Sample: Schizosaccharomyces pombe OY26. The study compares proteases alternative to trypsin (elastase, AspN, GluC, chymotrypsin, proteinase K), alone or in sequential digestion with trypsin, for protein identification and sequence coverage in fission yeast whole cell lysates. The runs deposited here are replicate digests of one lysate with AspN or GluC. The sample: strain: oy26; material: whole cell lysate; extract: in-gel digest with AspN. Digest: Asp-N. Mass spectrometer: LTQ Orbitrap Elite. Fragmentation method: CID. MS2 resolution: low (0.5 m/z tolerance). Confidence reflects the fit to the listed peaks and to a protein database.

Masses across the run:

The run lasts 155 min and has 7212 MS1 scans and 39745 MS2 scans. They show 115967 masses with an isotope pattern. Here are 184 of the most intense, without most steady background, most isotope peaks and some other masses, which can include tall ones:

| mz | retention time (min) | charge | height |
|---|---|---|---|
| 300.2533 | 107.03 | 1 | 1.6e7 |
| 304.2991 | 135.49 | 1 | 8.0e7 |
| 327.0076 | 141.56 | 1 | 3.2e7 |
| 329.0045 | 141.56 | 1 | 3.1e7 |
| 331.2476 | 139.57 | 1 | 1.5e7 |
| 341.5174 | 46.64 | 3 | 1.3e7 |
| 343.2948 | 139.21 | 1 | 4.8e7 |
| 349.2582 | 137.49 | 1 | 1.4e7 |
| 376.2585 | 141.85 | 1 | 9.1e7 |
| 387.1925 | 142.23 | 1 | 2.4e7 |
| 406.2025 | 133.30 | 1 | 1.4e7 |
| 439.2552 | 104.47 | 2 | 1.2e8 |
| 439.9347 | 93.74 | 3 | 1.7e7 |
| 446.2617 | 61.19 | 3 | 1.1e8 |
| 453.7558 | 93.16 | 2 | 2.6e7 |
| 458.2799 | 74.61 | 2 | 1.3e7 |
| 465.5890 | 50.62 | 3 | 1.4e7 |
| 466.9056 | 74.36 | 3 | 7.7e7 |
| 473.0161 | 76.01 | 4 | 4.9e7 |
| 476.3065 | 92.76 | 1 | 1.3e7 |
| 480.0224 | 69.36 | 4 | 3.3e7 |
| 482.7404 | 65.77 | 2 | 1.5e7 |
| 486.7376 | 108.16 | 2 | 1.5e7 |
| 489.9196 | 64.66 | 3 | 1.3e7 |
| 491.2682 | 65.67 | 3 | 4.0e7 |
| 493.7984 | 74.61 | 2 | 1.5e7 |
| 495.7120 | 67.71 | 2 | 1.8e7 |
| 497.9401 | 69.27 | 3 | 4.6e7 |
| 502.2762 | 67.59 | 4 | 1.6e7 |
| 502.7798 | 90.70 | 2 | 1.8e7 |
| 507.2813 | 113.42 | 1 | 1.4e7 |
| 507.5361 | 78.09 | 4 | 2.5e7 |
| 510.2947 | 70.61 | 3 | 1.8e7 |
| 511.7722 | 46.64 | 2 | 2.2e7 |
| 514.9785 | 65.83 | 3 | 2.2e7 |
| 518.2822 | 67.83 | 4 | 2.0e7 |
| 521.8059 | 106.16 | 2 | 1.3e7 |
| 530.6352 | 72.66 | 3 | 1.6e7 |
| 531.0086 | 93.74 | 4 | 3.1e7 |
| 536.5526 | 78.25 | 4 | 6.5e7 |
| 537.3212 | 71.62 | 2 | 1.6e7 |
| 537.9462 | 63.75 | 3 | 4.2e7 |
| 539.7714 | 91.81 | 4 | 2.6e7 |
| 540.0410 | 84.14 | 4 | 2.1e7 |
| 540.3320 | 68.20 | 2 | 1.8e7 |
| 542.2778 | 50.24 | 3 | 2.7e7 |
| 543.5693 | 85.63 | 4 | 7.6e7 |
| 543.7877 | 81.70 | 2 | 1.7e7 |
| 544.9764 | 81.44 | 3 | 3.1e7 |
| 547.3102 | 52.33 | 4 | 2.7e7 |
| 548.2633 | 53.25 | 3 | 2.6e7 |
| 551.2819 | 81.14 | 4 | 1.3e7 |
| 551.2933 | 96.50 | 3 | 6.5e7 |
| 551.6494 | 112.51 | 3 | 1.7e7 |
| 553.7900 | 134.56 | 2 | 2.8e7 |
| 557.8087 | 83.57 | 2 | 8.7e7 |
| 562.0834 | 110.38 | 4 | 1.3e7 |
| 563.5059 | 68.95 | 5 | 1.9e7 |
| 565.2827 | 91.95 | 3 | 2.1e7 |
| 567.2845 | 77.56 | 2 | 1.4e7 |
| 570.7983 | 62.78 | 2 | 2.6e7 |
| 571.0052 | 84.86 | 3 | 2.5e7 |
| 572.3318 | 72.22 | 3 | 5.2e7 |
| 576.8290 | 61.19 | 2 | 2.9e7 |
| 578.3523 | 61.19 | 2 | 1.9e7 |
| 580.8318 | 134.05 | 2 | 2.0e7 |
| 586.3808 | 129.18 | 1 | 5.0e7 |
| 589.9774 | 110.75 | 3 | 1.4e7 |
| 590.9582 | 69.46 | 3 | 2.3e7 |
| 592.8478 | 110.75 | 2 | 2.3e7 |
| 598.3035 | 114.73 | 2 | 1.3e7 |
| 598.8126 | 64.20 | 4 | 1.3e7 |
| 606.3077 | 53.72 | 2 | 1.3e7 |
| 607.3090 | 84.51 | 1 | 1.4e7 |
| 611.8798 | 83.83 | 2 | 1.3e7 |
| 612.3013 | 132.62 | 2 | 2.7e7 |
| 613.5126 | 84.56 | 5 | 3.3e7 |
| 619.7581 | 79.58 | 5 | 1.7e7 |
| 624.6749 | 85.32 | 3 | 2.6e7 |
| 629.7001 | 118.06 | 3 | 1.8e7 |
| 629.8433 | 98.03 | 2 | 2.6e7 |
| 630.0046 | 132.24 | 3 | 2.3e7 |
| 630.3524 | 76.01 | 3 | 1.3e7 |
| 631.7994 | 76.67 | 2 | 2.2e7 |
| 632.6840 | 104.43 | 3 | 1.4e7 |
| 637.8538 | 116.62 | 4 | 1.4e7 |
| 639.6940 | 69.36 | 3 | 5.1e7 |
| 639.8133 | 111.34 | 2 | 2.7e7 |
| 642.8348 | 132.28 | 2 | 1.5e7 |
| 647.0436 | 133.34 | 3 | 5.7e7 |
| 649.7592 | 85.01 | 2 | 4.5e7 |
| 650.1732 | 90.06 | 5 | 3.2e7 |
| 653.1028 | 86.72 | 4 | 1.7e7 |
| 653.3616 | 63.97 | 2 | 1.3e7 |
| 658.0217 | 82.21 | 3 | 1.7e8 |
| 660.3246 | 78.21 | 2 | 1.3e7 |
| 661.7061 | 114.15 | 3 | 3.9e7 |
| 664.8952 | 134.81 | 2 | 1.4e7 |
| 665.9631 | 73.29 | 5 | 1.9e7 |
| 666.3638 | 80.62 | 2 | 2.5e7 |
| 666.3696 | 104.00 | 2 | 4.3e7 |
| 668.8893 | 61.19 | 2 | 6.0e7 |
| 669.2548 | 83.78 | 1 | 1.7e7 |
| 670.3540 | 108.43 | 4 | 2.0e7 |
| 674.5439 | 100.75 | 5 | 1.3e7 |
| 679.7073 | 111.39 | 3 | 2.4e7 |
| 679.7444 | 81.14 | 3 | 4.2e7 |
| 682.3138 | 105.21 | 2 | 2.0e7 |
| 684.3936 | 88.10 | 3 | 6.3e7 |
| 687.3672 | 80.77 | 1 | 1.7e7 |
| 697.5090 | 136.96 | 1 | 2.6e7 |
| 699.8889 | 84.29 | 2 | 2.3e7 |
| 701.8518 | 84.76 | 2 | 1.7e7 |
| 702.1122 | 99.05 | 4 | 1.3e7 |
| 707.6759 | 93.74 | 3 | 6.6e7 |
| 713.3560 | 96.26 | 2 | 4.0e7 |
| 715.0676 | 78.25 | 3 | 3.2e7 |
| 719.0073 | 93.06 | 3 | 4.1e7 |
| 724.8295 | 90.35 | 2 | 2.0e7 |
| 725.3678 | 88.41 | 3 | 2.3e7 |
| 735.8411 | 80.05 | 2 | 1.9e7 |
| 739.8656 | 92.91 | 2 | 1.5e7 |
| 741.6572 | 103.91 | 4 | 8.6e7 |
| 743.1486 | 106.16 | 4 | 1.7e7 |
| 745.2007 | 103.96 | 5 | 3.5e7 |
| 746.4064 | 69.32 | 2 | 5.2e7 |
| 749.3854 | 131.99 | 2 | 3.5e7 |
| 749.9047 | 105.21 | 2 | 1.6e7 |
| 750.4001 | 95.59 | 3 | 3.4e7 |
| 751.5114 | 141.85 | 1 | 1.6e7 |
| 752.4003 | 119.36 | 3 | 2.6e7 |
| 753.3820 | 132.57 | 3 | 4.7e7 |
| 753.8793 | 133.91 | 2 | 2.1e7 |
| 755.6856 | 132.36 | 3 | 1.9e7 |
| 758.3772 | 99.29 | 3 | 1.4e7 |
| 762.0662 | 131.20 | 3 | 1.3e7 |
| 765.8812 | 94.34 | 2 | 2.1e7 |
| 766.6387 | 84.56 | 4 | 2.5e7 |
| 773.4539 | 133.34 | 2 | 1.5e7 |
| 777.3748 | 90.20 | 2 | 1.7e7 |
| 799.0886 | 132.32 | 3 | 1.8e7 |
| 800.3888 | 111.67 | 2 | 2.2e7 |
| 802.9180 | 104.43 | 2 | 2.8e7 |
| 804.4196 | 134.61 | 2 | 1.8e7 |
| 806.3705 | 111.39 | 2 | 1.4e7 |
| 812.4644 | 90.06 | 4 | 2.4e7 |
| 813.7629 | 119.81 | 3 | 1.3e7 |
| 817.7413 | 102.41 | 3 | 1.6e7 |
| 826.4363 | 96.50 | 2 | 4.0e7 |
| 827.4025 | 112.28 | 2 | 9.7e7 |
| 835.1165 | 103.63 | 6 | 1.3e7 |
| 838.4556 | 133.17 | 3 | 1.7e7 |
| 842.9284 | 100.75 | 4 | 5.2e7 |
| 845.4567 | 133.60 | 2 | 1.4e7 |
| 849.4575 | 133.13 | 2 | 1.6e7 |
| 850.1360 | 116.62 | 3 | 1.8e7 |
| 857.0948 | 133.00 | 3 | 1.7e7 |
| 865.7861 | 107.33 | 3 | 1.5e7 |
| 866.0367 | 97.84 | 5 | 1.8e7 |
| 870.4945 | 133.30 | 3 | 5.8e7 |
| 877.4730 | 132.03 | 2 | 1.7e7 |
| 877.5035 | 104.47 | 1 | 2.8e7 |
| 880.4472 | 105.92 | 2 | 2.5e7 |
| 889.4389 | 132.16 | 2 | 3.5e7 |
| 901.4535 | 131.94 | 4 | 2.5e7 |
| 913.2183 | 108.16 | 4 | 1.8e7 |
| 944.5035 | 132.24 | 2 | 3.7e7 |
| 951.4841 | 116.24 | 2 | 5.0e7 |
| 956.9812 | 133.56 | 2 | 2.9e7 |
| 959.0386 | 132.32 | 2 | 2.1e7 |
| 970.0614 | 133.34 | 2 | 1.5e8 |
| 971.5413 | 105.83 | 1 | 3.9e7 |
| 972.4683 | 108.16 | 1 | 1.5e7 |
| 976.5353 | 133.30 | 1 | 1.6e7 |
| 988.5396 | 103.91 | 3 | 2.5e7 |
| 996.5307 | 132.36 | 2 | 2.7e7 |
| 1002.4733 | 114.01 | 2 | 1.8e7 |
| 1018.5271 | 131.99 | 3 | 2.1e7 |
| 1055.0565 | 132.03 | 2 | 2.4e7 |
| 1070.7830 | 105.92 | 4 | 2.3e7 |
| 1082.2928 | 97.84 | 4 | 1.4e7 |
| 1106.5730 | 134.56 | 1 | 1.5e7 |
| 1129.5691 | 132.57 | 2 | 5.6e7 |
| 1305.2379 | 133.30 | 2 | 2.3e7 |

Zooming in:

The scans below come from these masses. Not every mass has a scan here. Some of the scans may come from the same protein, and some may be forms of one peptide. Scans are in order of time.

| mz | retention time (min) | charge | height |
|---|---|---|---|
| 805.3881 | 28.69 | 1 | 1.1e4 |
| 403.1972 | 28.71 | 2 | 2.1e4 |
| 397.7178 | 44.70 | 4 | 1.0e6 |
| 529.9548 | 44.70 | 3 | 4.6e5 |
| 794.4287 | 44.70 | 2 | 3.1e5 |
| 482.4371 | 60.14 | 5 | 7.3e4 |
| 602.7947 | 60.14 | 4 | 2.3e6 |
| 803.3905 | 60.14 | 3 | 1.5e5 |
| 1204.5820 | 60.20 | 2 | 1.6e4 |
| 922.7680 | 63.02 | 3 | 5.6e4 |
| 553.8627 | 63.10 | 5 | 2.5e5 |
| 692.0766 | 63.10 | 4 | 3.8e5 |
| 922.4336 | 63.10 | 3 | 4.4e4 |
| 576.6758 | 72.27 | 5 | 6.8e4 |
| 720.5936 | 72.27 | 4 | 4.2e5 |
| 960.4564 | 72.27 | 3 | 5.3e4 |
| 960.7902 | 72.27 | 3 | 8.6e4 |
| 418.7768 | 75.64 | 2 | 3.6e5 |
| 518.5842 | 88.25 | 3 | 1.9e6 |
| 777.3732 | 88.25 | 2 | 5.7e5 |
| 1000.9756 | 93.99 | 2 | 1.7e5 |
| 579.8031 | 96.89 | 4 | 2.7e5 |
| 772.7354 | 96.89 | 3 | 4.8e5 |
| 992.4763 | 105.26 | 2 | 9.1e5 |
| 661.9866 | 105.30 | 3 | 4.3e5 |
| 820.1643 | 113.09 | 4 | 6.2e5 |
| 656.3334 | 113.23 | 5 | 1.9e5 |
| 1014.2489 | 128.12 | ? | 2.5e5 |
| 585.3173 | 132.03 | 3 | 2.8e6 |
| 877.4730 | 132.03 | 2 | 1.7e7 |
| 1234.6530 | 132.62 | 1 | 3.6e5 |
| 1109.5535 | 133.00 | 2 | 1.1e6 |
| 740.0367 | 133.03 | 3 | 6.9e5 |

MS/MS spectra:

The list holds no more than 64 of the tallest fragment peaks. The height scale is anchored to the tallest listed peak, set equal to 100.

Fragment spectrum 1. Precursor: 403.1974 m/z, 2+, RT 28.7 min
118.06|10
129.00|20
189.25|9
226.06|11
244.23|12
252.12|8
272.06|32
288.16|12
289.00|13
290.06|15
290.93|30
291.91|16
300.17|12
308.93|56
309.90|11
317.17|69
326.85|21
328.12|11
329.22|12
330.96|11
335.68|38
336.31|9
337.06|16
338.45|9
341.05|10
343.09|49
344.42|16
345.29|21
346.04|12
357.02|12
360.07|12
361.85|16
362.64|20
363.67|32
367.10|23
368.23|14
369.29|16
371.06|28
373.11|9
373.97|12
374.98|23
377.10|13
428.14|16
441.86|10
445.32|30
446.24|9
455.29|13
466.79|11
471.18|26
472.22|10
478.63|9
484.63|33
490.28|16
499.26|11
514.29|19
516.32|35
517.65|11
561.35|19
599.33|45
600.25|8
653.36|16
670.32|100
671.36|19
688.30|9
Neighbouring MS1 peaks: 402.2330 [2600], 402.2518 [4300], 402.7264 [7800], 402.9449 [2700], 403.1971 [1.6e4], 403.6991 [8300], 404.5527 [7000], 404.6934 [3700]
Top hit: EC[Carbamidomethyl]AQKAV
Match confidence: almost certain
Protein: Polyadenylate-binding protein, cytoplasmic and nuclear (pab1, P31209)
Interpreted peaks: 118.06 -> y1 +V | 189.25 -> y2 +A | 317.17 -> y3 +K | 445.32 -> y4 +Q | 516.32 -> y5 +A | 290.06 -> b2 +EC[Carbamidomethyl] | 688.30 -> b6 | 272.06 -> b2-18 | 343.09 -> b3-18 | 471.18 -> b4-18 | 599.33 -> b5-18 | 670.32 -> b6-18 | 446.24 -> y4 isotope | 472.22 -> b4-18 isotope | 671.36 -> b6-18 isotope

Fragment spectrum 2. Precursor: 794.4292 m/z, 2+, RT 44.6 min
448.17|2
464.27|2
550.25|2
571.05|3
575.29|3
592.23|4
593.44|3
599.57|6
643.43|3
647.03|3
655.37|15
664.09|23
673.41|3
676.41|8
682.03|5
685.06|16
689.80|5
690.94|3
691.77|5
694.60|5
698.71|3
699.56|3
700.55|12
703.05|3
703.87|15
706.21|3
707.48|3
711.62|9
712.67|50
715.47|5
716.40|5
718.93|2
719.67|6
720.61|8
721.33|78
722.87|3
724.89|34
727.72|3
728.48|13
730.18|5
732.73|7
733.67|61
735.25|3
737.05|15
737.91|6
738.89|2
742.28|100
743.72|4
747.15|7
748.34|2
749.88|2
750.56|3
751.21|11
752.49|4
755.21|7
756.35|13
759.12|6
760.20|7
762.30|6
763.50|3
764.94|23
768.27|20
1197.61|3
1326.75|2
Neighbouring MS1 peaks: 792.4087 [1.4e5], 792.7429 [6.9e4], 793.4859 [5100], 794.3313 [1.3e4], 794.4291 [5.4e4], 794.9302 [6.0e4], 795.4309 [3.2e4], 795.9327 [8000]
Top hit: DMQLARRLRGERS
Match confidence: almost certain
Protein: Histone H3.1/H3.2 (hht1, P09988) (or a close relative)
Interpreted peaks: 448.17 -> y4 | 737.05 -> y12(2+) | 715.47 -> b6 | 1197.61 -> b10 | 1326.75 -> b11 +E | 664.09 -> b11(2+) | 742.28 -> b12(2+) +R

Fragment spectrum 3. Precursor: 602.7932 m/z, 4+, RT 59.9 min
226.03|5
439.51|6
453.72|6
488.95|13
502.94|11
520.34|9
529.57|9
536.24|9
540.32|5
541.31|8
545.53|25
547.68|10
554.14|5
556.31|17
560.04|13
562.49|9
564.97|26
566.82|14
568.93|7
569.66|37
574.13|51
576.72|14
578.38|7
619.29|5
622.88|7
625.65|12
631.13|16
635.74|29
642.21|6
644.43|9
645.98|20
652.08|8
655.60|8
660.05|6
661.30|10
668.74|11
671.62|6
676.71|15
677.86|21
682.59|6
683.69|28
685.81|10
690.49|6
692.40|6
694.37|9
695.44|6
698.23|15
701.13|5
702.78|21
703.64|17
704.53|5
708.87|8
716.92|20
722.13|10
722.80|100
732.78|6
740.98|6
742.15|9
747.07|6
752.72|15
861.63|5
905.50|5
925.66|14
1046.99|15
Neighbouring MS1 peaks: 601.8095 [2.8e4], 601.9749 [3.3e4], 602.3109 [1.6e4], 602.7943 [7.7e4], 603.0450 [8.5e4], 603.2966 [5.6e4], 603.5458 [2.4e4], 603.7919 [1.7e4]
Top hit: DKPRGFGFVNYANHEC[Carbamidomethyl]AQKAV
Match confidence: almost certain
Protein: Polyadenylate-binding protein, cytoplasmic and nuclear (pab1, P31209)
Interpreted peaks: 645.98 -> y11(2+) | 702.78 -> y12(2+) +N | 752.72 -> y13(2+) +V | 722.80 -> y19(3+) | 554.14 -> b5 | 905.50 -> b8 +FGF | 502.94 -> b9(2+) +V | 560.04 -> b10(2+) +N | 676.71 -> b12(2+) +YA | 698.23 -> b18(3+) | 226.03 -> b2-18 | 536.24 -> b5-18

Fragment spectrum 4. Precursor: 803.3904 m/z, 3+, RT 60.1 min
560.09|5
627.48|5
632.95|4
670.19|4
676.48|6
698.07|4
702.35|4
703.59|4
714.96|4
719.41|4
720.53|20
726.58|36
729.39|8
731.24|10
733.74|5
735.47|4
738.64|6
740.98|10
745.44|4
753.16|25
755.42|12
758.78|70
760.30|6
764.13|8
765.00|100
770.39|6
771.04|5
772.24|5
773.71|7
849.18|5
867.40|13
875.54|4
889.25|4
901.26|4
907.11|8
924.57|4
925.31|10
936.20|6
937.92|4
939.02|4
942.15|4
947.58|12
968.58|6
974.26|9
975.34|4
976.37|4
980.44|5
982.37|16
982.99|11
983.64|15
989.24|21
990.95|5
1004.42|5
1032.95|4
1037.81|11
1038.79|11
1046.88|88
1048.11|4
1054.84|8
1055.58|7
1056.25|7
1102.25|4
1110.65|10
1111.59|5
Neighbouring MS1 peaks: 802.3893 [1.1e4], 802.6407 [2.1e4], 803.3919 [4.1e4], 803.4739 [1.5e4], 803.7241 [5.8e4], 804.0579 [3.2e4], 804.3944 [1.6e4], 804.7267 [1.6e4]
Top hit: DKPRGFGFVNYANHEC[Carbamidomethyl]AQKAV
Match confidence: highly likely
Protein: Polyadenylate-binding protein, cytoplasmic and nuclear (pab1, P31209)
Interpreted peaks: 676.48 -> y6 | 1004.42 -> b9 | 867.40 -> b15(2+) | 982.37 -> b17(2+) +C[Carbamidomethyl]A | 1046.88 -> b18(2+) +Q | 1110.65 -> b19(2+) +K | 740.98 -> b19(3+)

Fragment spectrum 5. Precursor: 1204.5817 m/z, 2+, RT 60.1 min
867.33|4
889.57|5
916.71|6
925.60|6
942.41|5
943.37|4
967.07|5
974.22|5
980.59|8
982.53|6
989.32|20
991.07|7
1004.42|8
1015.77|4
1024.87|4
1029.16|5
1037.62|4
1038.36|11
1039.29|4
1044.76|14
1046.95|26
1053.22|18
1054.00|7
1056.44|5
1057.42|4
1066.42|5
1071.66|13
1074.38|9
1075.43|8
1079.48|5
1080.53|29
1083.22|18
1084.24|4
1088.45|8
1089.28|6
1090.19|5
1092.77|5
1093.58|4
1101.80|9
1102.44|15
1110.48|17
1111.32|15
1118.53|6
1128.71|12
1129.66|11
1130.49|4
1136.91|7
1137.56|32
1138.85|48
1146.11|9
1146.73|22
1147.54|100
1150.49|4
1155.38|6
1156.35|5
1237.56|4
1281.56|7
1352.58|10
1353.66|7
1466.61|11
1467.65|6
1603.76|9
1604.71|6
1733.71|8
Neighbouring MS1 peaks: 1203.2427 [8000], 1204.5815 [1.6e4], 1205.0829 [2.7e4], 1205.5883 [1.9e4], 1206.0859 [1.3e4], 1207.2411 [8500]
Top hit: DKPRGFGFVNYANHEC[Carbamidomethyl]AQKAV
Match confidence: almost certain
Protein: Polyadenylate-binding protein, cytoplasmic and nuclear (pab1, P31209)
Interpreted peaks: 942.41 -> y8 | 1056.44 -> y9 +N | 1083.22 -> y19(2+) | 1147.54 -> y20(2+) +K | 1004.42 -> b9 | 1118.53 -> b10 +N | 1281.56 -> b11 +Y | 1352.58 -> b12 +A | 1466.61 -> b13 +N | 1603.76 -> b14 +H | 1146.11 -> b20(2+) | 1038.36 -> y9-18 | 1110.48 -> y10-17 or b19(2+) | 1039.29 -> y9-18 isotope | 1057.42 -> y9 isotope | 1353.66 -> b12 isotope | 1467.65 -> b13 isotope | 1604.71 -> b14 isotope

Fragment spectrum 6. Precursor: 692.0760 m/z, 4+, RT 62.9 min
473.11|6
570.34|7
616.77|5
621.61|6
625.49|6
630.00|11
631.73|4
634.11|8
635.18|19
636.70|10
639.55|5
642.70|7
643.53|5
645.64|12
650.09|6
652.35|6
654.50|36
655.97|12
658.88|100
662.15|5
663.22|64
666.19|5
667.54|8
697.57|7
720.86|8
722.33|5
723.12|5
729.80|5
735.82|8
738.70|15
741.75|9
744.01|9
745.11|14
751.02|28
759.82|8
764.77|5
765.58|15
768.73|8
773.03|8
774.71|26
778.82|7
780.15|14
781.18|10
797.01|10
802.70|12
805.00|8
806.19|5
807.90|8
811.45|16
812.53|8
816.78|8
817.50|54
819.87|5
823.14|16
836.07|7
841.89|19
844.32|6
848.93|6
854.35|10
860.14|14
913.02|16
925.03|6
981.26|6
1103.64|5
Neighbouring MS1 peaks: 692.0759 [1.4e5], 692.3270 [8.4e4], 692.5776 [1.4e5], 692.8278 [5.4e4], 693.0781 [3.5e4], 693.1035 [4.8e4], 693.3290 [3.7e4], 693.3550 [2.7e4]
Top hit: DQNDKPRGFGFVNYANHEC[Carbamidomethyl]AQKAV
Match confidence: almost certain
Protein: Polyadenylate-binding protein, cytoplasmic and nuclear (pab1, P31209)
Interpreted peaks: 473.11 -> b4 | 738.70 -> b13(2+) | 819.87 -> b14(2+) +Y | 654.50 -> b17(3+) +ANH | 854.35 -> b7 or y15(2+)

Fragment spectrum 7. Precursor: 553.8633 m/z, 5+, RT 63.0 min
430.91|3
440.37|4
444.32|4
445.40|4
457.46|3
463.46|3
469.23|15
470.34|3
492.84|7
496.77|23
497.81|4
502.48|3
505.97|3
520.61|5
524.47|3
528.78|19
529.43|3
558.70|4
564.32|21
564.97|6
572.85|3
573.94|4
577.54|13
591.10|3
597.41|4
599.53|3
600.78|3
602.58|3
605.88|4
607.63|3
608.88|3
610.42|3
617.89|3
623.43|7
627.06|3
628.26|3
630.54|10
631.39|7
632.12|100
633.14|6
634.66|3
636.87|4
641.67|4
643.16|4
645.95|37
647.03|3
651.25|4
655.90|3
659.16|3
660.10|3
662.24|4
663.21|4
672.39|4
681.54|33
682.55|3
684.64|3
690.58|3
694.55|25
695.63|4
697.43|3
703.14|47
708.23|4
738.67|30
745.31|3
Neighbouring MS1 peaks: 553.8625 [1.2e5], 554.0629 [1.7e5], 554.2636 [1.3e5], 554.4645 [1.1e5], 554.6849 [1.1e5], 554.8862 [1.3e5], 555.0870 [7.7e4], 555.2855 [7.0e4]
Relative to scan 3, the neutral mass is about 357.14 Da heavier. The peaks in common include scan 3's y11(2+) and y12(2+). Shifted by that mass, divided by the ion's charge: that scan's b9(2+) to 681.54 (b12(2+) here), b10(2+) to 738.67 (b13(2+) here).
Top hit: DQNDKPRGFGFVNYANHEC[Carbamidomethyl]AQKAV
Match confidence: highly likely
Protein: Polyadenylate-binding protein, cytoplasmic and nuclear (pab1, P31209)
Interpreted peaks: 528.78 -> y9(2+) | 645.95 -> y11(2+) +YA | 703.14 -> y12(2+) +N | 469.23 -> y12(3+) | 681.54 -> b12(2+) | 738.67 -> b13(2+) +N | 564.32 -> y10(2+) or y15-18(3+) | 632.12 -> b11(2+) or y17-18(3+)

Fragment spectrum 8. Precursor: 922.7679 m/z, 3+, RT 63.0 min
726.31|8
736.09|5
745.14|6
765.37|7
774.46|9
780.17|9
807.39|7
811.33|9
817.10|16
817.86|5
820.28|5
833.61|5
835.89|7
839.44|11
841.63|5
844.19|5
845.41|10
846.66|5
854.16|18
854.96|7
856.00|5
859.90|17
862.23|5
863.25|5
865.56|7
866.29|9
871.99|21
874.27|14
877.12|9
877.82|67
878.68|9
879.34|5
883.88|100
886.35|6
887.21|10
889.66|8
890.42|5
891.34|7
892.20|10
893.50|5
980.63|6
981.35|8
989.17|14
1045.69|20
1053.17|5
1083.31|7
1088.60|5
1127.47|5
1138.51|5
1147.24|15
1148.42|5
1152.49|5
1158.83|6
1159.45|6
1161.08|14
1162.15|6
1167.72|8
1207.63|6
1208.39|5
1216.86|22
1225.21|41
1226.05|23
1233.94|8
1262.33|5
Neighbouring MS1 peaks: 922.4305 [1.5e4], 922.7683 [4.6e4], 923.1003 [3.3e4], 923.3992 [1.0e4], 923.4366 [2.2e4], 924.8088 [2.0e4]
Top hit: DQNDKPRGFGFVNYANHEC[Carbamidomethyl]AQKAV at M+1
Match confidence: highly likely
Protein: Polyadenylate-binding protein, cytoplasmic and nuclear (pab1, P31209)
Interpreted peaks: 1127.47 -> y10 | 1147.24 -> y20(2+) | 1045.69 -> b18(2+) | 1161.08 -> b20(2+) +C[Carbamidomethyl]A | 774.46 -> b20(3+) | 1225.21 -> b21(2+) +Q | 859.90 -> b22(3+) +K | 883.88 -> b23(3+) +A | 817.10 -> y14-18(2+) or b21(3+)

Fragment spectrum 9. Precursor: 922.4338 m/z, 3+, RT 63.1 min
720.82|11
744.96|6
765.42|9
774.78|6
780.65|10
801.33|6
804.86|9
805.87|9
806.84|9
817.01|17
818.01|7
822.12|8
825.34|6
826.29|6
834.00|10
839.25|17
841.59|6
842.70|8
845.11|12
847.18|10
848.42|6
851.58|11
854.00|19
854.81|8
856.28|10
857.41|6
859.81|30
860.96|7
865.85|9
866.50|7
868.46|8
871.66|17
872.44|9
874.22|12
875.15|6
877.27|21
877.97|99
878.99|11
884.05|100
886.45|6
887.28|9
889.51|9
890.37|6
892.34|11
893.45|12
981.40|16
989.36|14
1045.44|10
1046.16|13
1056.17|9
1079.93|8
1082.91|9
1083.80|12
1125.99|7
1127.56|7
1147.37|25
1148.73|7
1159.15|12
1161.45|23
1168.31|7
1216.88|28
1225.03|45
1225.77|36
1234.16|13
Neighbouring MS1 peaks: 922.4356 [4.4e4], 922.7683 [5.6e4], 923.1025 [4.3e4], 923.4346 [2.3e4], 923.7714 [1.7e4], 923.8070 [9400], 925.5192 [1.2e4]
Top hit: DQNDKPRGFGFVNYANHEC[Carbamidomethyl]AQKAV
Match confidence: almost certain
Protein: Polyadenylate-binding protein, cytoplasmic and nuclear (pab1, P31209)
Interpreted peaks: 1127.56 -> y10 | 1147.37 -> y20(2+) | 1045.44 -> b18(2+) | 1225.03 -> b21(2+) +C[Carbamidomethyl]AQ | 893.45 -> b8-18

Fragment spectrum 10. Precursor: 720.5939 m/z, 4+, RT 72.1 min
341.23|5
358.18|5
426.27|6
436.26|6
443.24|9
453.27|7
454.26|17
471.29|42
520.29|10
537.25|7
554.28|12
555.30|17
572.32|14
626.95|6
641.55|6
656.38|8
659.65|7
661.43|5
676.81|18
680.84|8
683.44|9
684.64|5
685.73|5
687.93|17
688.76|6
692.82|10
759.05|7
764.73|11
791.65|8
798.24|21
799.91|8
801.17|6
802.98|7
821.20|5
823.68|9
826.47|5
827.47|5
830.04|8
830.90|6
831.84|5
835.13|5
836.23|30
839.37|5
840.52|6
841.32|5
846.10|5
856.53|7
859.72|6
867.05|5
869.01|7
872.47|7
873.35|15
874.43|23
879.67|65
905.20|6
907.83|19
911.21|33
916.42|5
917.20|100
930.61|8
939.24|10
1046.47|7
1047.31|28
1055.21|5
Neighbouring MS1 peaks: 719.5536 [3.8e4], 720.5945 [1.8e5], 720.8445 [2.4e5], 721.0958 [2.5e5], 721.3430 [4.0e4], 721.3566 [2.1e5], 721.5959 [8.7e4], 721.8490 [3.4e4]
Compared with scan 3, the neutral mass is about 471.20 Da heavier. Recurring here: that scan's b5 and b12(2+). Shifted by that mass, divided by the ion's charge: that scan's y19(3+) to 879.67 (y23(3+) here).
Top hit: DKPRGFGFVNYANHEC[Carbamidomethyl]AQKAVDELN
Match confidence: highly likely
Protein: Polyadenylate-binding protein, cytoplasmic and nuclear (pab1, P31209)
Interpreted peaks: 799.91 -> y14(2+) | 879.67 -> y23(3+) | 341.23 -> b3 +DKP | 554.28 -> b5 +RG | 676.81 -> b12(2+) | 867.05 -> b15(2+) +NHE | 1046.47 -> b18(2+) +C[Carbamidomethyl]AQ | 358.18 -> y3-17 | 537.25 -> b5-17 | 683.44 -> b6-18 | 764.73 -> y13(2+) or b20(3+)

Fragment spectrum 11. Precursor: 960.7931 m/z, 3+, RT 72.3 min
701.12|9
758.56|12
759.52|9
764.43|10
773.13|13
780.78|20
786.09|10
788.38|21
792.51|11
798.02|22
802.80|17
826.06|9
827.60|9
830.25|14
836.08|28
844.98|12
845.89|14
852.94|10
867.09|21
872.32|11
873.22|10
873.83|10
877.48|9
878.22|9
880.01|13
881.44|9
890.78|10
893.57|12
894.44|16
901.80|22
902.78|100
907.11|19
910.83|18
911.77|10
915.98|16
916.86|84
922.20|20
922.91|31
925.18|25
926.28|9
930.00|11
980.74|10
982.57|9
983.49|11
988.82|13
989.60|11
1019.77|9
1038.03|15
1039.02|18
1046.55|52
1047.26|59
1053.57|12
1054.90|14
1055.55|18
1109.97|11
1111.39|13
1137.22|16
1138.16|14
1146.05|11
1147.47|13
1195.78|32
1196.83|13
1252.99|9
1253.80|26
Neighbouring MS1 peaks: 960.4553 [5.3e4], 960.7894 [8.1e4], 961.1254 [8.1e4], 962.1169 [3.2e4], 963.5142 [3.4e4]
Top hit: DKPRGFGFVNYANHEC[Carbamidomethyl]AQKAVDELN at M+1
Match confidence: highly likely
Protein: Polyadenylate-binding protein, cytoplasmic and nuclear (pab1, P31209)
Interpreted peaks: 788.38 -> y7 | 1147.47 -> y10 +C[Carbamidomethyl]AQ | 881.44 -> y15(2+) | 867.09 -> b15(2+) | 982.57 -> b17(2+) +C[Carbamidomethyl]A | 1046.55 -> b18(2+) +Q | 1146.05 -> b20(2+) +KA | 1195.78 -> b21(2+) +V

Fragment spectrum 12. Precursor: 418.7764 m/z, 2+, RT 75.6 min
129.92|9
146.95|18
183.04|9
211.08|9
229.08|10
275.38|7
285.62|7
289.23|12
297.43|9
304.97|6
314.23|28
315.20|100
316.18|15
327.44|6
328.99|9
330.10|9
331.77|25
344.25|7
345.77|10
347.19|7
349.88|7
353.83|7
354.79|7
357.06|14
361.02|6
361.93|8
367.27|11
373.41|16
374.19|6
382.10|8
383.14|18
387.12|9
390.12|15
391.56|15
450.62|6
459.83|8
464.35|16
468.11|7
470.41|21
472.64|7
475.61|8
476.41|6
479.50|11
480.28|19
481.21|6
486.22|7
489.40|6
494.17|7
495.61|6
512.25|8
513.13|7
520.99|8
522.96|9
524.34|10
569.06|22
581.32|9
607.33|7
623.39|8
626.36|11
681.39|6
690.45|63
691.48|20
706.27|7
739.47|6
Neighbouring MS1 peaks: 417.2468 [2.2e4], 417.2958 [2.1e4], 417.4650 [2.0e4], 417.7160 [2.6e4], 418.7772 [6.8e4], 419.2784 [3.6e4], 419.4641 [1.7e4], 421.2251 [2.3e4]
Top hit: no confident match

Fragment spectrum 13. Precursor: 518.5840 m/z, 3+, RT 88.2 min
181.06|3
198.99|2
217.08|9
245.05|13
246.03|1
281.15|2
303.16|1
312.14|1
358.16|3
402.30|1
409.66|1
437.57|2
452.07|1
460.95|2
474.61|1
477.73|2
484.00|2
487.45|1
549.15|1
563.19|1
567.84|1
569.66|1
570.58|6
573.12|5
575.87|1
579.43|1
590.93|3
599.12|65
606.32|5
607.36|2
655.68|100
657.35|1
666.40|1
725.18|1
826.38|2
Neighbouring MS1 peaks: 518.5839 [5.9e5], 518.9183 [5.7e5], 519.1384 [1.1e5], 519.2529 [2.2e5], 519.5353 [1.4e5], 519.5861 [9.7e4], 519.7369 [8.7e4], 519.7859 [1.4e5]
Top hit: DELGNAKGYGFVHF
Match confidence: almost certain
Protein: Polyadenylate-binding protein, cytoplasmic and nuclear (pab1, P31209)
Interpreted peaks: 606.32 -> y5 | 826.38 -> y7 +GY | 570.58 -> y10(2+) +NAK | 599.12 -> y11(2+) +G | 655.68 -> y12(2+) +L | 437.57 -> y12(3+) | 245.05 -> b2 +DE | 358.16 -> b3 +L | 217.08 -> a2 | 607.36 -> y5 isotope

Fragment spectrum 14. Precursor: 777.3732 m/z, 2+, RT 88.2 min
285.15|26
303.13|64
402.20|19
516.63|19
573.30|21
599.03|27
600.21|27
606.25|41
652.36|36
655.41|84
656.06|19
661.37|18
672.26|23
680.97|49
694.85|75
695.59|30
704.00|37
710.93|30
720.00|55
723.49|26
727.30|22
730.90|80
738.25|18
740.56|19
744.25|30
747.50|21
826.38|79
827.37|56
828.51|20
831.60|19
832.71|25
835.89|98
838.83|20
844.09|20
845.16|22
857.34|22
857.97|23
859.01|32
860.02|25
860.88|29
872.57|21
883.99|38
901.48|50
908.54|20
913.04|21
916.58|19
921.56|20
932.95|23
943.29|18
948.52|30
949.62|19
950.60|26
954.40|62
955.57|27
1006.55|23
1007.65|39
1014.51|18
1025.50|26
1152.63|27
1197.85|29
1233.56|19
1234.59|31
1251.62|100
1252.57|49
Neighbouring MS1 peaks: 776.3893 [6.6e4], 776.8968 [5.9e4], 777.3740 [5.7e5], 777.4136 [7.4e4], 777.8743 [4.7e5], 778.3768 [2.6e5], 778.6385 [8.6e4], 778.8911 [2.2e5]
Same neutral mass as scan 13, in a different charge state and at about the same time. The peaks in common include that scan's y5, y7, y11(2+) and y12(2+).
Top hit: DELGNAKGYGFVHF
Match confidence: almost certain
Protein: Polyadenylate-binding protein, cytoplasmic and nuclear (pab1, P31209)
Interpreted peaks: 303.13 -> y2 +HF | 402.20 -> y3 +V | 606.25 -> y5 +GF | 826.38 -> y7 +GY | 954.40 -> y8 +K | 1025.50 -> y9 +A | 599.03 -> y11(2+) +GN | 655.41 -> y12(2+) +L | 720.00 -> y13(2+) +E | 600.21 -> b6 | 948.52 -> b9 +KGY | 1152.63 -> b11 +GF | 1251.62 -> b12 +V | 694.85 -> b13(2+) +H | 285.15 -> y2-18 | 1233.56 -> b12-18 | 1234.59 -> b12-17 | 949.62 -> b9 isotope | 955.57 -> y8 isotope | 1252.57 -> b12 isotope

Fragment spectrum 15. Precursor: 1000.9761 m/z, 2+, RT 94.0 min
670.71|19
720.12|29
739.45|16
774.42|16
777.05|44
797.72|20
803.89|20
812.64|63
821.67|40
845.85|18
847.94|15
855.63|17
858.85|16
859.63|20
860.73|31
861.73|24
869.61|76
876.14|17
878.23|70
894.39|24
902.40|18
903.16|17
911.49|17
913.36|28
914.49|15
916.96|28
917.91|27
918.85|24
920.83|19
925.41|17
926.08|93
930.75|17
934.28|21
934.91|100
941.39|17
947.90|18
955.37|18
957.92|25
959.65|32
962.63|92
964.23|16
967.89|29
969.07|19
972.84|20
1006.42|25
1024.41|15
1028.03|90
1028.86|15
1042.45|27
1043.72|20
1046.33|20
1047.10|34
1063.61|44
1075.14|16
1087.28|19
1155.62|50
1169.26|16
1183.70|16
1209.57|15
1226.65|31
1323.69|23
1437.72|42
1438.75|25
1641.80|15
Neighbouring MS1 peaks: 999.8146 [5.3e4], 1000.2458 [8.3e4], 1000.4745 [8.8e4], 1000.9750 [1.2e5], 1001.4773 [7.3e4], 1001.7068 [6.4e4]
Top hit: DSVESANAAIEHVNGM[Oxidation]LLN at M+1
Match confidence: almost certain
Protein: Polyadenylate-binding protein, cytoplasmic and nuclear (pab1, P31209)
Interpreted peaks: 913.36 -> y8 | 1042.45 -> y9 +E | 1155.62 -> y10 +I | 1226.65 -> y11 +A | 774.42 -> b8 | 1323.69 -> b13 | 1437.72 -> b14 +N | 1641.80 -> b16 +GM[Oxidation] | 821.67 -> b16(2+) | 1209.57 -> y11-17 | 941.39 -> b10-17 | 914.49 -> y8 isotope | 1438.75 -> b14 isotope

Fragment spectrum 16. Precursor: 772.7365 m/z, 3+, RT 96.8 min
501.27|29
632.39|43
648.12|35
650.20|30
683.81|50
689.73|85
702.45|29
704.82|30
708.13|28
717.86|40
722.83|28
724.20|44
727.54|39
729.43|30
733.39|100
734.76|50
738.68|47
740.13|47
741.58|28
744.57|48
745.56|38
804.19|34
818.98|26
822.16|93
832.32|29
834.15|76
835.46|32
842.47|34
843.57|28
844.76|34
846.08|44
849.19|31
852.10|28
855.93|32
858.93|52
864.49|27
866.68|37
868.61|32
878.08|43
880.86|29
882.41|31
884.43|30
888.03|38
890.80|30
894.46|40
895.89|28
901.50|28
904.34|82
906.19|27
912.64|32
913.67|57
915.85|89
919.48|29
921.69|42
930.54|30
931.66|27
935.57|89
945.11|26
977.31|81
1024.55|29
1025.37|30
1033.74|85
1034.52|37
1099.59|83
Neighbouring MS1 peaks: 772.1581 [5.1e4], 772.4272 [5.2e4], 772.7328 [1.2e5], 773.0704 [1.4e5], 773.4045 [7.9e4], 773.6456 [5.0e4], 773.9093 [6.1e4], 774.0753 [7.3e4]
Top hit: DERLKAEFSAFGTITSAKIMT
Match confidence: highly likely
Protein: Polyadenylate-binding protein, cytoplasmic and nuclear (pab1, P31209)
Interpreted peaks: 650.20 -> y6 | 864.49 -> y8 +IT | 842.47 -> b7 | 648.12 -> b11(2+) | 834.15 -> b15(2+) | 977.31 -> b18(2+) +SAK | 1033.74 -> b19(2+) +I | 1024.55 -> b19-18(2+)

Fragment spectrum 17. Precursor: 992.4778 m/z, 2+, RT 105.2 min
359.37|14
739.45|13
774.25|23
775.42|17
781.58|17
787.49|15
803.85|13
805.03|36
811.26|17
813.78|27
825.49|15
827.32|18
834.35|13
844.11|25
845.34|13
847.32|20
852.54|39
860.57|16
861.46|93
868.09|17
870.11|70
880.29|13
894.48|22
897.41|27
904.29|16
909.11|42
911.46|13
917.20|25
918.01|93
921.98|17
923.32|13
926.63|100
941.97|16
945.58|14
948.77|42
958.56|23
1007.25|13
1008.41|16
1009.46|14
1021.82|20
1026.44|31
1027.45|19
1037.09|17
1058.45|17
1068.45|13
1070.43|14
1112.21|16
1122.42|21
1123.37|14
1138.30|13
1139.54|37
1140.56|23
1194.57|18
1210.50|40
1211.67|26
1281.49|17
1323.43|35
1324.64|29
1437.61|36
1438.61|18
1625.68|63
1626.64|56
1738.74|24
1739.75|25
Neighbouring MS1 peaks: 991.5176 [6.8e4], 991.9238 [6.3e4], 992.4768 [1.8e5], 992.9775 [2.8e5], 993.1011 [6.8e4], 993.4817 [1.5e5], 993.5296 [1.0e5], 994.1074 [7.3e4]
Top hit: DSVESANAAIEHVNGMLLN
Match confidence: almost certain
Protein: Polyadenylate-binding protein, cytoplasmic and nuclear (pab1, P31209)
Interpreted peaks: 897.41 -> y8 | 1026.44 -> y9 +E | 1139.54 -> y10 +I | 1210.50 -> y11 +A | 1281.49 -> y12 +A | 774.25 -> b8 | 845.34 -> b9 +A | 1323.43 -> b13 | 1437.61 -> b14 +N | 1625.68 -> b16 +GM | 1738.74 -> b17 +L | 870.11 -> b17(2+) | 926.63 -> b18(2+) +L | 1008.41 -> y9-18 | 827.32 -> b9-18 | 1070.43 -> b11-17 | 1027.45 -> y9 isotope | 1140.56 -> y10 isotope | 1211.67 -> y11 isotope | 1438.61 -> b14 isotope | 1626.64 -> b16 isotope | 1739.75 -> b17 isotope

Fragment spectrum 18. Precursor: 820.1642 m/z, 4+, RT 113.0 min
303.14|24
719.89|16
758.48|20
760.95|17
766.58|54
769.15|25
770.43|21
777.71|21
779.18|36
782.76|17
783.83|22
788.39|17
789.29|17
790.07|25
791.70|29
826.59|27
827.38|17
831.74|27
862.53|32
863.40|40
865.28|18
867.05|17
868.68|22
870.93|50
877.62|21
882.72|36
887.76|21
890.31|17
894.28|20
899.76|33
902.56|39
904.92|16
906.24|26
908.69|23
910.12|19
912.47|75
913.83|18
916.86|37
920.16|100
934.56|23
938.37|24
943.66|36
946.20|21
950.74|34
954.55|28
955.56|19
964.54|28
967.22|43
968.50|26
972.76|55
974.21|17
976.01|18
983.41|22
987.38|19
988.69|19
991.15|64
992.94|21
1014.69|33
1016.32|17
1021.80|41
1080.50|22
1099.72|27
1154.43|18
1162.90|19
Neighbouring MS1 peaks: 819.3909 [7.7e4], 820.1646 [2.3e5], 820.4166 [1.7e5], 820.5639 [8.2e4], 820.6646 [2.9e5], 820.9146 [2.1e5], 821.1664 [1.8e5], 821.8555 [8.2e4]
Top hit: DTFSAFGKILSC[Carbamidomethyl]KVAVDELGNAKGYGFVHF
Match confidence: highly likely
Protein: Polyadenylate-binding protein, cytoplasmic and nuclear (pab1, P31209)
Interpreted peaks: 303.14 -> y2 +HF | 954.55 -> y8 | 862.53 -> y16(2+) | 1099.72 -> y20(2+) | 870.93 -> y24(3+) | 1080.50 -> b10 | 863.40 -> b16(2+) | 1162.90 -> b22(2+) | 976.01 -> y18(2+) or b18-18(2+) | 955.56 -> y8 isotope

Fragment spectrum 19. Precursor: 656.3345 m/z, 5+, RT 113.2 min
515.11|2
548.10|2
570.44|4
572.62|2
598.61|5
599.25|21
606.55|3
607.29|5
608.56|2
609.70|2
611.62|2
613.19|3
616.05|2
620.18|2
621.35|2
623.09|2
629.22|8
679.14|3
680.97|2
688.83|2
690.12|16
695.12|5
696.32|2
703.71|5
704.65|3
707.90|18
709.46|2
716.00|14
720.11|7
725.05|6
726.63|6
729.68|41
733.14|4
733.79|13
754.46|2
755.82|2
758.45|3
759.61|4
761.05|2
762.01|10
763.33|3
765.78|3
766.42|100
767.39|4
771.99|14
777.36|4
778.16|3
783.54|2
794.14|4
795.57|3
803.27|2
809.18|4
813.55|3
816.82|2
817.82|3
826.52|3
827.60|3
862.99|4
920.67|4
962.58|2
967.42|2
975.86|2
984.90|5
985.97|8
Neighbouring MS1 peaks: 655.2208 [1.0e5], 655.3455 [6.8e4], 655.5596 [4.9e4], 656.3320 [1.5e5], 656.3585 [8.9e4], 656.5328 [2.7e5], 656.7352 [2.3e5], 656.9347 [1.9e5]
Top hit: DTFSAFGKILSC[Carbamidomethyl]KVAVDELGNAKGYGFVHF
Match confidence: almost certain
Protein: Polyadenylate-binding protein, cytoplasmic and nuclear (pab1, P31209)
Interpreted peaks: 599.25 -> y11(2+) | 733.79 -> y20(3+)

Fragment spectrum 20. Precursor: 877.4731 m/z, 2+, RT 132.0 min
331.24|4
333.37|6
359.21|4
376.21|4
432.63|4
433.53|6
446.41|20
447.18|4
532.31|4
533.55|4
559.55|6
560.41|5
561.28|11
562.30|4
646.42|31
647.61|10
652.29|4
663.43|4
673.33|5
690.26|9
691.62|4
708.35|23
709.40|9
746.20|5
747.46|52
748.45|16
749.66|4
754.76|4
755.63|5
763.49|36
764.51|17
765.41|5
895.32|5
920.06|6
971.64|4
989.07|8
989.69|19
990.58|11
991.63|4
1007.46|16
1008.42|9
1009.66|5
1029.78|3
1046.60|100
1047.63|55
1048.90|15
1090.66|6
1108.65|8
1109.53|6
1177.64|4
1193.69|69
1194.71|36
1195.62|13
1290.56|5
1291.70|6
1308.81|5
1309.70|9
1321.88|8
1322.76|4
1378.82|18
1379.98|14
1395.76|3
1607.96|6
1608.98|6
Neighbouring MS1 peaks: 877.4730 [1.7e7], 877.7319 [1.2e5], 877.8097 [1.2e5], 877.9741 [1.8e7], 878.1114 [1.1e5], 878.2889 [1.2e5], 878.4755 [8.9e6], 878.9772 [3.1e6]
Top hit: DLFGQFGEITSLSLVK
Match confidence: almost certain
Protein: Polyadenylate-binding protein, cytoplasmic and nuclear (pab1, P31209)
Interpreted peaks: 446.41 -> y4 | 646.42 -> y6 +SL | 747.46 -> y7 +T | 989.69 -> y9 +EI | 1046.60 -> y10 +G | 1193.69 -> y11 +F | 1321.88 -> y12 +Q | 1378.82 -> y13 +G | 763.49 -> y14(2+) +F | 376.21 -> b3 +DLF | 561.28 -> b5 +GQ | 708.35 -> b6 +F | 765.41 -> b7 +G | 1007.46 -> b9 +EI | 1108.65 -> b10 +T | 1195.62 -> b11 +S | 1308.81 -> b12 +L | 1395.76 -> b13 +S | 1607.96 -> b15 +LV | 971.64 -> y9-18 | 690.26 -> b6-18 | 1090.66 -> b10-18 | 1177.64 -> b11-18 | 1290.56 -> b12-18 | 1291.70 -> b12-17 | 562.30 -> b5 isotope | 647.61 -> y6 isotope | 709.40 -> b6 isotope | 748.45 -> y7 isotope | 990.58 -> y9 isotope | 1008.42 -> b9 isotope | 1047.63 -> y10 isotope | 1109.53 -> b10 isotope | 1194.71 -> y11 isotope | 1322.76 -> y12 isotope | 1379.98 -> y13 isotope | 1608.98 -> b15 isotope

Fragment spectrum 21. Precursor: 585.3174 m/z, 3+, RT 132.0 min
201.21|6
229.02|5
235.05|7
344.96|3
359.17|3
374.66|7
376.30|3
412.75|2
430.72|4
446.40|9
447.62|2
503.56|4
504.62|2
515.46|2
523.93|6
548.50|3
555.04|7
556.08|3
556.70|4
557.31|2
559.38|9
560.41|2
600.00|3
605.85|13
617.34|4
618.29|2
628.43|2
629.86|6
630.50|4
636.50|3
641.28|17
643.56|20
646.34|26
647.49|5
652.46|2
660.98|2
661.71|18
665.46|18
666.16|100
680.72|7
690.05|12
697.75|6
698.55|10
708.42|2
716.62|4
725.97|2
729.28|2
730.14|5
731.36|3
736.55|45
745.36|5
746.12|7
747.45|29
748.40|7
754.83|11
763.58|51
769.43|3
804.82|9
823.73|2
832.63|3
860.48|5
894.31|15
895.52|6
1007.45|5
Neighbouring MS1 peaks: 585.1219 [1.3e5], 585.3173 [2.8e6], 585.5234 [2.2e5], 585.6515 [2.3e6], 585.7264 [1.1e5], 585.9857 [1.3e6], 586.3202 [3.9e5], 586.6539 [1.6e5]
The same neutral mass as scan 20, in a different charge state and at about the same time. Shared peaks include that scan's b3, b6, b9, y4, y6, y7 and y14(2+).
Top hit: DLFGQFGEITSLSLVK
Match confidence: almost certain
Protein: Polyadenylate-binding protein, cytoplasmic and nuclear (pab1, P31209)
Interpreted peaks: 359.17 -> y3 +LVK | 446.40 -> y4 +S | 559.38 -> y5 +L | 646.34 -> y6 +S | 747.45 -> y7 +T | 860.48 -> y8 +I | 523.93 -> y10(2+) +GE | 661.71 -> y12(2+) +QF | 690.05 -> y13(2+) +G | 763.58 -> y14(2+) +F | 229.02 -> b2 +DL | 376.30 -> b3 +F | 708.42 -> b6 +GQF | 894.31 -> b8 +GE | 1007.45 -> b9 +I | 698.55 -> b13(2+) | 804.82 -> b15(2+) +LV | 628.43 -> y6-18 | 201.21 -> a2 | 560.41 -> y5 isotope | 647.49 -> y6 isotope

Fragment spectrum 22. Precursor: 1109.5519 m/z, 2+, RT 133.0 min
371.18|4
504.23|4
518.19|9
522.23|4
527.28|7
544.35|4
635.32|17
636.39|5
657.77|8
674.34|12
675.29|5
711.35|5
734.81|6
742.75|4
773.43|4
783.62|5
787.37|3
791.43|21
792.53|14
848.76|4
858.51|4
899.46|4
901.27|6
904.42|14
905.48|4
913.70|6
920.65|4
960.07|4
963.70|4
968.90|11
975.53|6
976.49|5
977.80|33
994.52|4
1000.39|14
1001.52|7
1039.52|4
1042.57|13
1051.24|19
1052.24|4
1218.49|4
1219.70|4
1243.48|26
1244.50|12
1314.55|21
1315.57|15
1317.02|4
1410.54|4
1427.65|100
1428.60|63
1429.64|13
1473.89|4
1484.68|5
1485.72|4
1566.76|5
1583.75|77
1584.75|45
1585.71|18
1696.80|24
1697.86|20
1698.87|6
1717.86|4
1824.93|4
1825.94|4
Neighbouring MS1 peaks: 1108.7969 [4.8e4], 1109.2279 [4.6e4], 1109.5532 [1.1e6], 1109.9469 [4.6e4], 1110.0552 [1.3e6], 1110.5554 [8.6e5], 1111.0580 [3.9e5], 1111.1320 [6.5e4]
Top hit: DDSALNERVNEAIGVLQEFV
Match confidence: almost certain
Protein: Polyadenylate-binding protein, cytoplasmic and nuclear (pab1, P31209)
Interpreted peaks: 522.23 -> y4 | 635.32 -> y5 +L | 791.43 -> y7 +GV | 904.42 -> y8 +I | 975.53 -> y9 +A | 1218.49 -> y11 +NE | 1473.89 -> y13 +RV | 994.52 -> y18(2+) | 901.27 -> b8 | 1000.39 -> b9 +V | 1243.48 -> b11 +NE | 1314.55 -> b12 +A | 657.77 -> b12(2+) | 1427.65 -> b13 +I | 1484.68 -> b14 +G | 1583.75 -> b15 +V | 1696.80 -> b16 +L | 1824.93 -> b17 +Q | 977.80 -> b18(2+) +E | 1051.24 -> b19(2+) +F | 504.23 -> y4-18 | 773.43 -> y7-18 | 371.18 -> b4-18 | 1410.54 -> b13-17 | 1566.76 -> b15-17 | 636.39 -> y5 isotope | 905.48 -> y8 isotope | 1001.52 -> b9 isotope | 1244.50 -> b11 isotope | 1315.57 -> b12 isotope | 1428.60 -> b13 isotope | 1485.72 -> b14 isotope | 1584.75 -> b15 isotope | 1697.86 -> b16 isotope | 1825.94 -> b17 isotope

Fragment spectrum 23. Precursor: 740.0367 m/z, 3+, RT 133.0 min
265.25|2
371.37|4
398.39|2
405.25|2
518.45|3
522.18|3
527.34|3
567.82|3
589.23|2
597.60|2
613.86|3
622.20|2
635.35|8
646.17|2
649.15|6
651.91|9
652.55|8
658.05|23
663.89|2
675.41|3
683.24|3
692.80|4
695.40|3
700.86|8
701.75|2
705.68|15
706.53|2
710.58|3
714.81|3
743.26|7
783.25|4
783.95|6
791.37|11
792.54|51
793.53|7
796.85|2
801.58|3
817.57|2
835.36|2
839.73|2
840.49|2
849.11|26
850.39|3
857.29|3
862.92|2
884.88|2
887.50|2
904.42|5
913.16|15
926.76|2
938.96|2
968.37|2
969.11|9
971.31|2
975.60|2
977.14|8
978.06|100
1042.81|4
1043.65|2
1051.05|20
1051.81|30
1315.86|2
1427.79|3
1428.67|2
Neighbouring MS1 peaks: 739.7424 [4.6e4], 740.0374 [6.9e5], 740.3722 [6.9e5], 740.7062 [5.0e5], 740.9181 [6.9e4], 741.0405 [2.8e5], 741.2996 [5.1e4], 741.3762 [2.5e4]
Same neutral mass as scan 22, at another charge and at about the same time. Recurring here: scan 22's b12(2+), b13, b19(2+), y4, y5, y7 and y8.
Top hit: DDSALNERVNEAIGVLQEFV
Match confidence: almost certain
Protein: Polyadenylate-binding protein, cytoplasmic and nuclear (pab1, P31209)
Interpreted peaks: 265.25 -> y2 +FV | 522.18 -> y4 +QE | 635.35 -> y5 +L | 791.37 -> y7 +GV | 904.42 -> y8 +I | 1051.81 -> y19(2+) | 658.05 -> b12(2+) | 1427.79 -> b13 +I | 792.54 -> b15(2+) +GV | 849.11 -> b16(2+) +L | 913.16 -> b17(2+) +Q | 977.14 -> b18(2+) +E | 1051.05 -> b19(2+) +F | 705.68 -> b13-18(2+) or b13-17(2+) | 1428.67 -> b13 isotope

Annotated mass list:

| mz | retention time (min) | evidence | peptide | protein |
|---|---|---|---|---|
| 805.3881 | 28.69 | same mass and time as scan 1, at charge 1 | EC[Carbamidomethyl]AQKAV | pab1 |
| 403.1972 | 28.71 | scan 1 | EC[Carbamidomethyl]AQKAV | pab1 |
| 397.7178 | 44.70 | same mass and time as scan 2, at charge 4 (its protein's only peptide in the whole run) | DMQLARRLRGERS | hht1 (or a close relative) (rests on one peptide) |
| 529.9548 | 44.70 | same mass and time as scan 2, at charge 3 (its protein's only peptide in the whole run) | DMQLARRLRGERS | hht1 (or a close relative) (rests on one peptide) |
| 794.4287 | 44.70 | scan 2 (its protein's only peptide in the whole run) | DMQLARRLRGERS | hht1 (or a close relative) (rests on one peptide) |
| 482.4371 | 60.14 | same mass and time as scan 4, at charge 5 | DKPRGFGFVNYANHEC[Carbamidomethyl]AQKAV | pab1 |
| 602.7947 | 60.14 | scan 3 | DKPRGFGFVNYANHEC[Carbamidomethyl]AQKAV | pab1 |
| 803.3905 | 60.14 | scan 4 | DKPRGFGFVNYANHEC[Carbamidomethyl]AQKAV | pab1 |
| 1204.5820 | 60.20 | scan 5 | DKPRGFGFVNYANHEC[Carbamidomethyl]AQKAV | pab1 |
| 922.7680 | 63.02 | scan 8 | DQNDKPRGFGFVNYANHEC[Carbamidomethyl]AQKAV at M+1 | pab1 |
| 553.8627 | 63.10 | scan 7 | DQNDKPRGFGFVNYANHEC[Carbamidomethyl]AQKAV | pab1 |
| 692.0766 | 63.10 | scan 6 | DQNDKPRGFGFVNYANHEC[Carbamidomethyl]AQKAV | pab1 |
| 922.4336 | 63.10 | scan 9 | DQNDKPRGFGFVNYANHEC[Carbamidomethyl]AQKAV | pab1 |
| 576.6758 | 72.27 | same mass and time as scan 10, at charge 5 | DKPRGFGFVNYANHEC[Carbamidomethyl]AQKAVDELN | pab1 |
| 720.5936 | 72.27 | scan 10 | DKPRGFGFVNYANHEC[Carbamidomethyl]AQKAVDELN | pab1 |
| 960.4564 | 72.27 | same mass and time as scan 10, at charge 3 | DKPRGFGFVNYANHEC[Carbamidomethyl]AQKAVDELN | pab1 |
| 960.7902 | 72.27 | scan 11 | DKPRGFGFVNYANHEC[Carbamidomethyl]AQKAVDELN at M+1 | pab1 |
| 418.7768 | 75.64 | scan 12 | not assigned | - |
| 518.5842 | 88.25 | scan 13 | DELGNAKGYGFVHF | pab1 |
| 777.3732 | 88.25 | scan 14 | DELGNAKGYGFVHF | pab1 |
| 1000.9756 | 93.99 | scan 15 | DSVESANAAIEHVNGM[Oxidation]LLN at M+1 | pab1 |
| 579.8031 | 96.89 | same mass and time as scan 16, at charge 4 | DERLKAEFSAFGTITSAKIMT | pab1 |
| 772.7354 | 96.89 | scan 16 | DERLKAEFSAFGTITSAKIMT | pab1 |
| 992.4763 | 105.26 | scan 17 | DSVESANAAIEHVNGMLLN | pab1 |
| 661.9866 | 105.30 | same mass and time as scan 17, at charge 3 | DSVESANAAIEHVNGMLLN | pab1 |
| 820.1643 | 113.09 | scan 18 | DTFSAFGKILSC[Carbamidomethyl]KVAVDELGNAKGYGFVHF | pab1 |
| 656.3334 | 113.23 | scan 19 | DTFSAFGKILSC[Carbamidomethyl]KVAVDELGNAKGYGFVHF | pab1 |
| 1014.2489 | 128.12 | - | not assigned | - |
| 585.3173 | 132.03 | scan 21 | DLFGQFGEITSLSLVK | pab1 |
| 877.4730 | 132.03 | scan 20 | DLFGQFGEITSLSLVK | pab1 |
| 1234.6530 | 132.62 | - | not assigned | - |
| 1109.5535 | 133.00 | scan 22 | DDSALNERVNEAIGVLQEFV | pab1 |
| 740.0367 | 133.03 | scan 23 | DDSALNERVNEAIGVLQEFV | pab1 |

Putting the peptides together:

- Scans 1, 3, 4, 5, 6, 7, 8, 9, 10, 11, 13, 14, 15, 16, 17, 18, 19, 20, 21, 22 and 23: 10 peptides of Polyadenylate-binding protein, cytoplasmic and nuclear (pab1, P31209). These scans cover residues 186-234, 279-322, 377-397 and 626-645 of its 653 residues.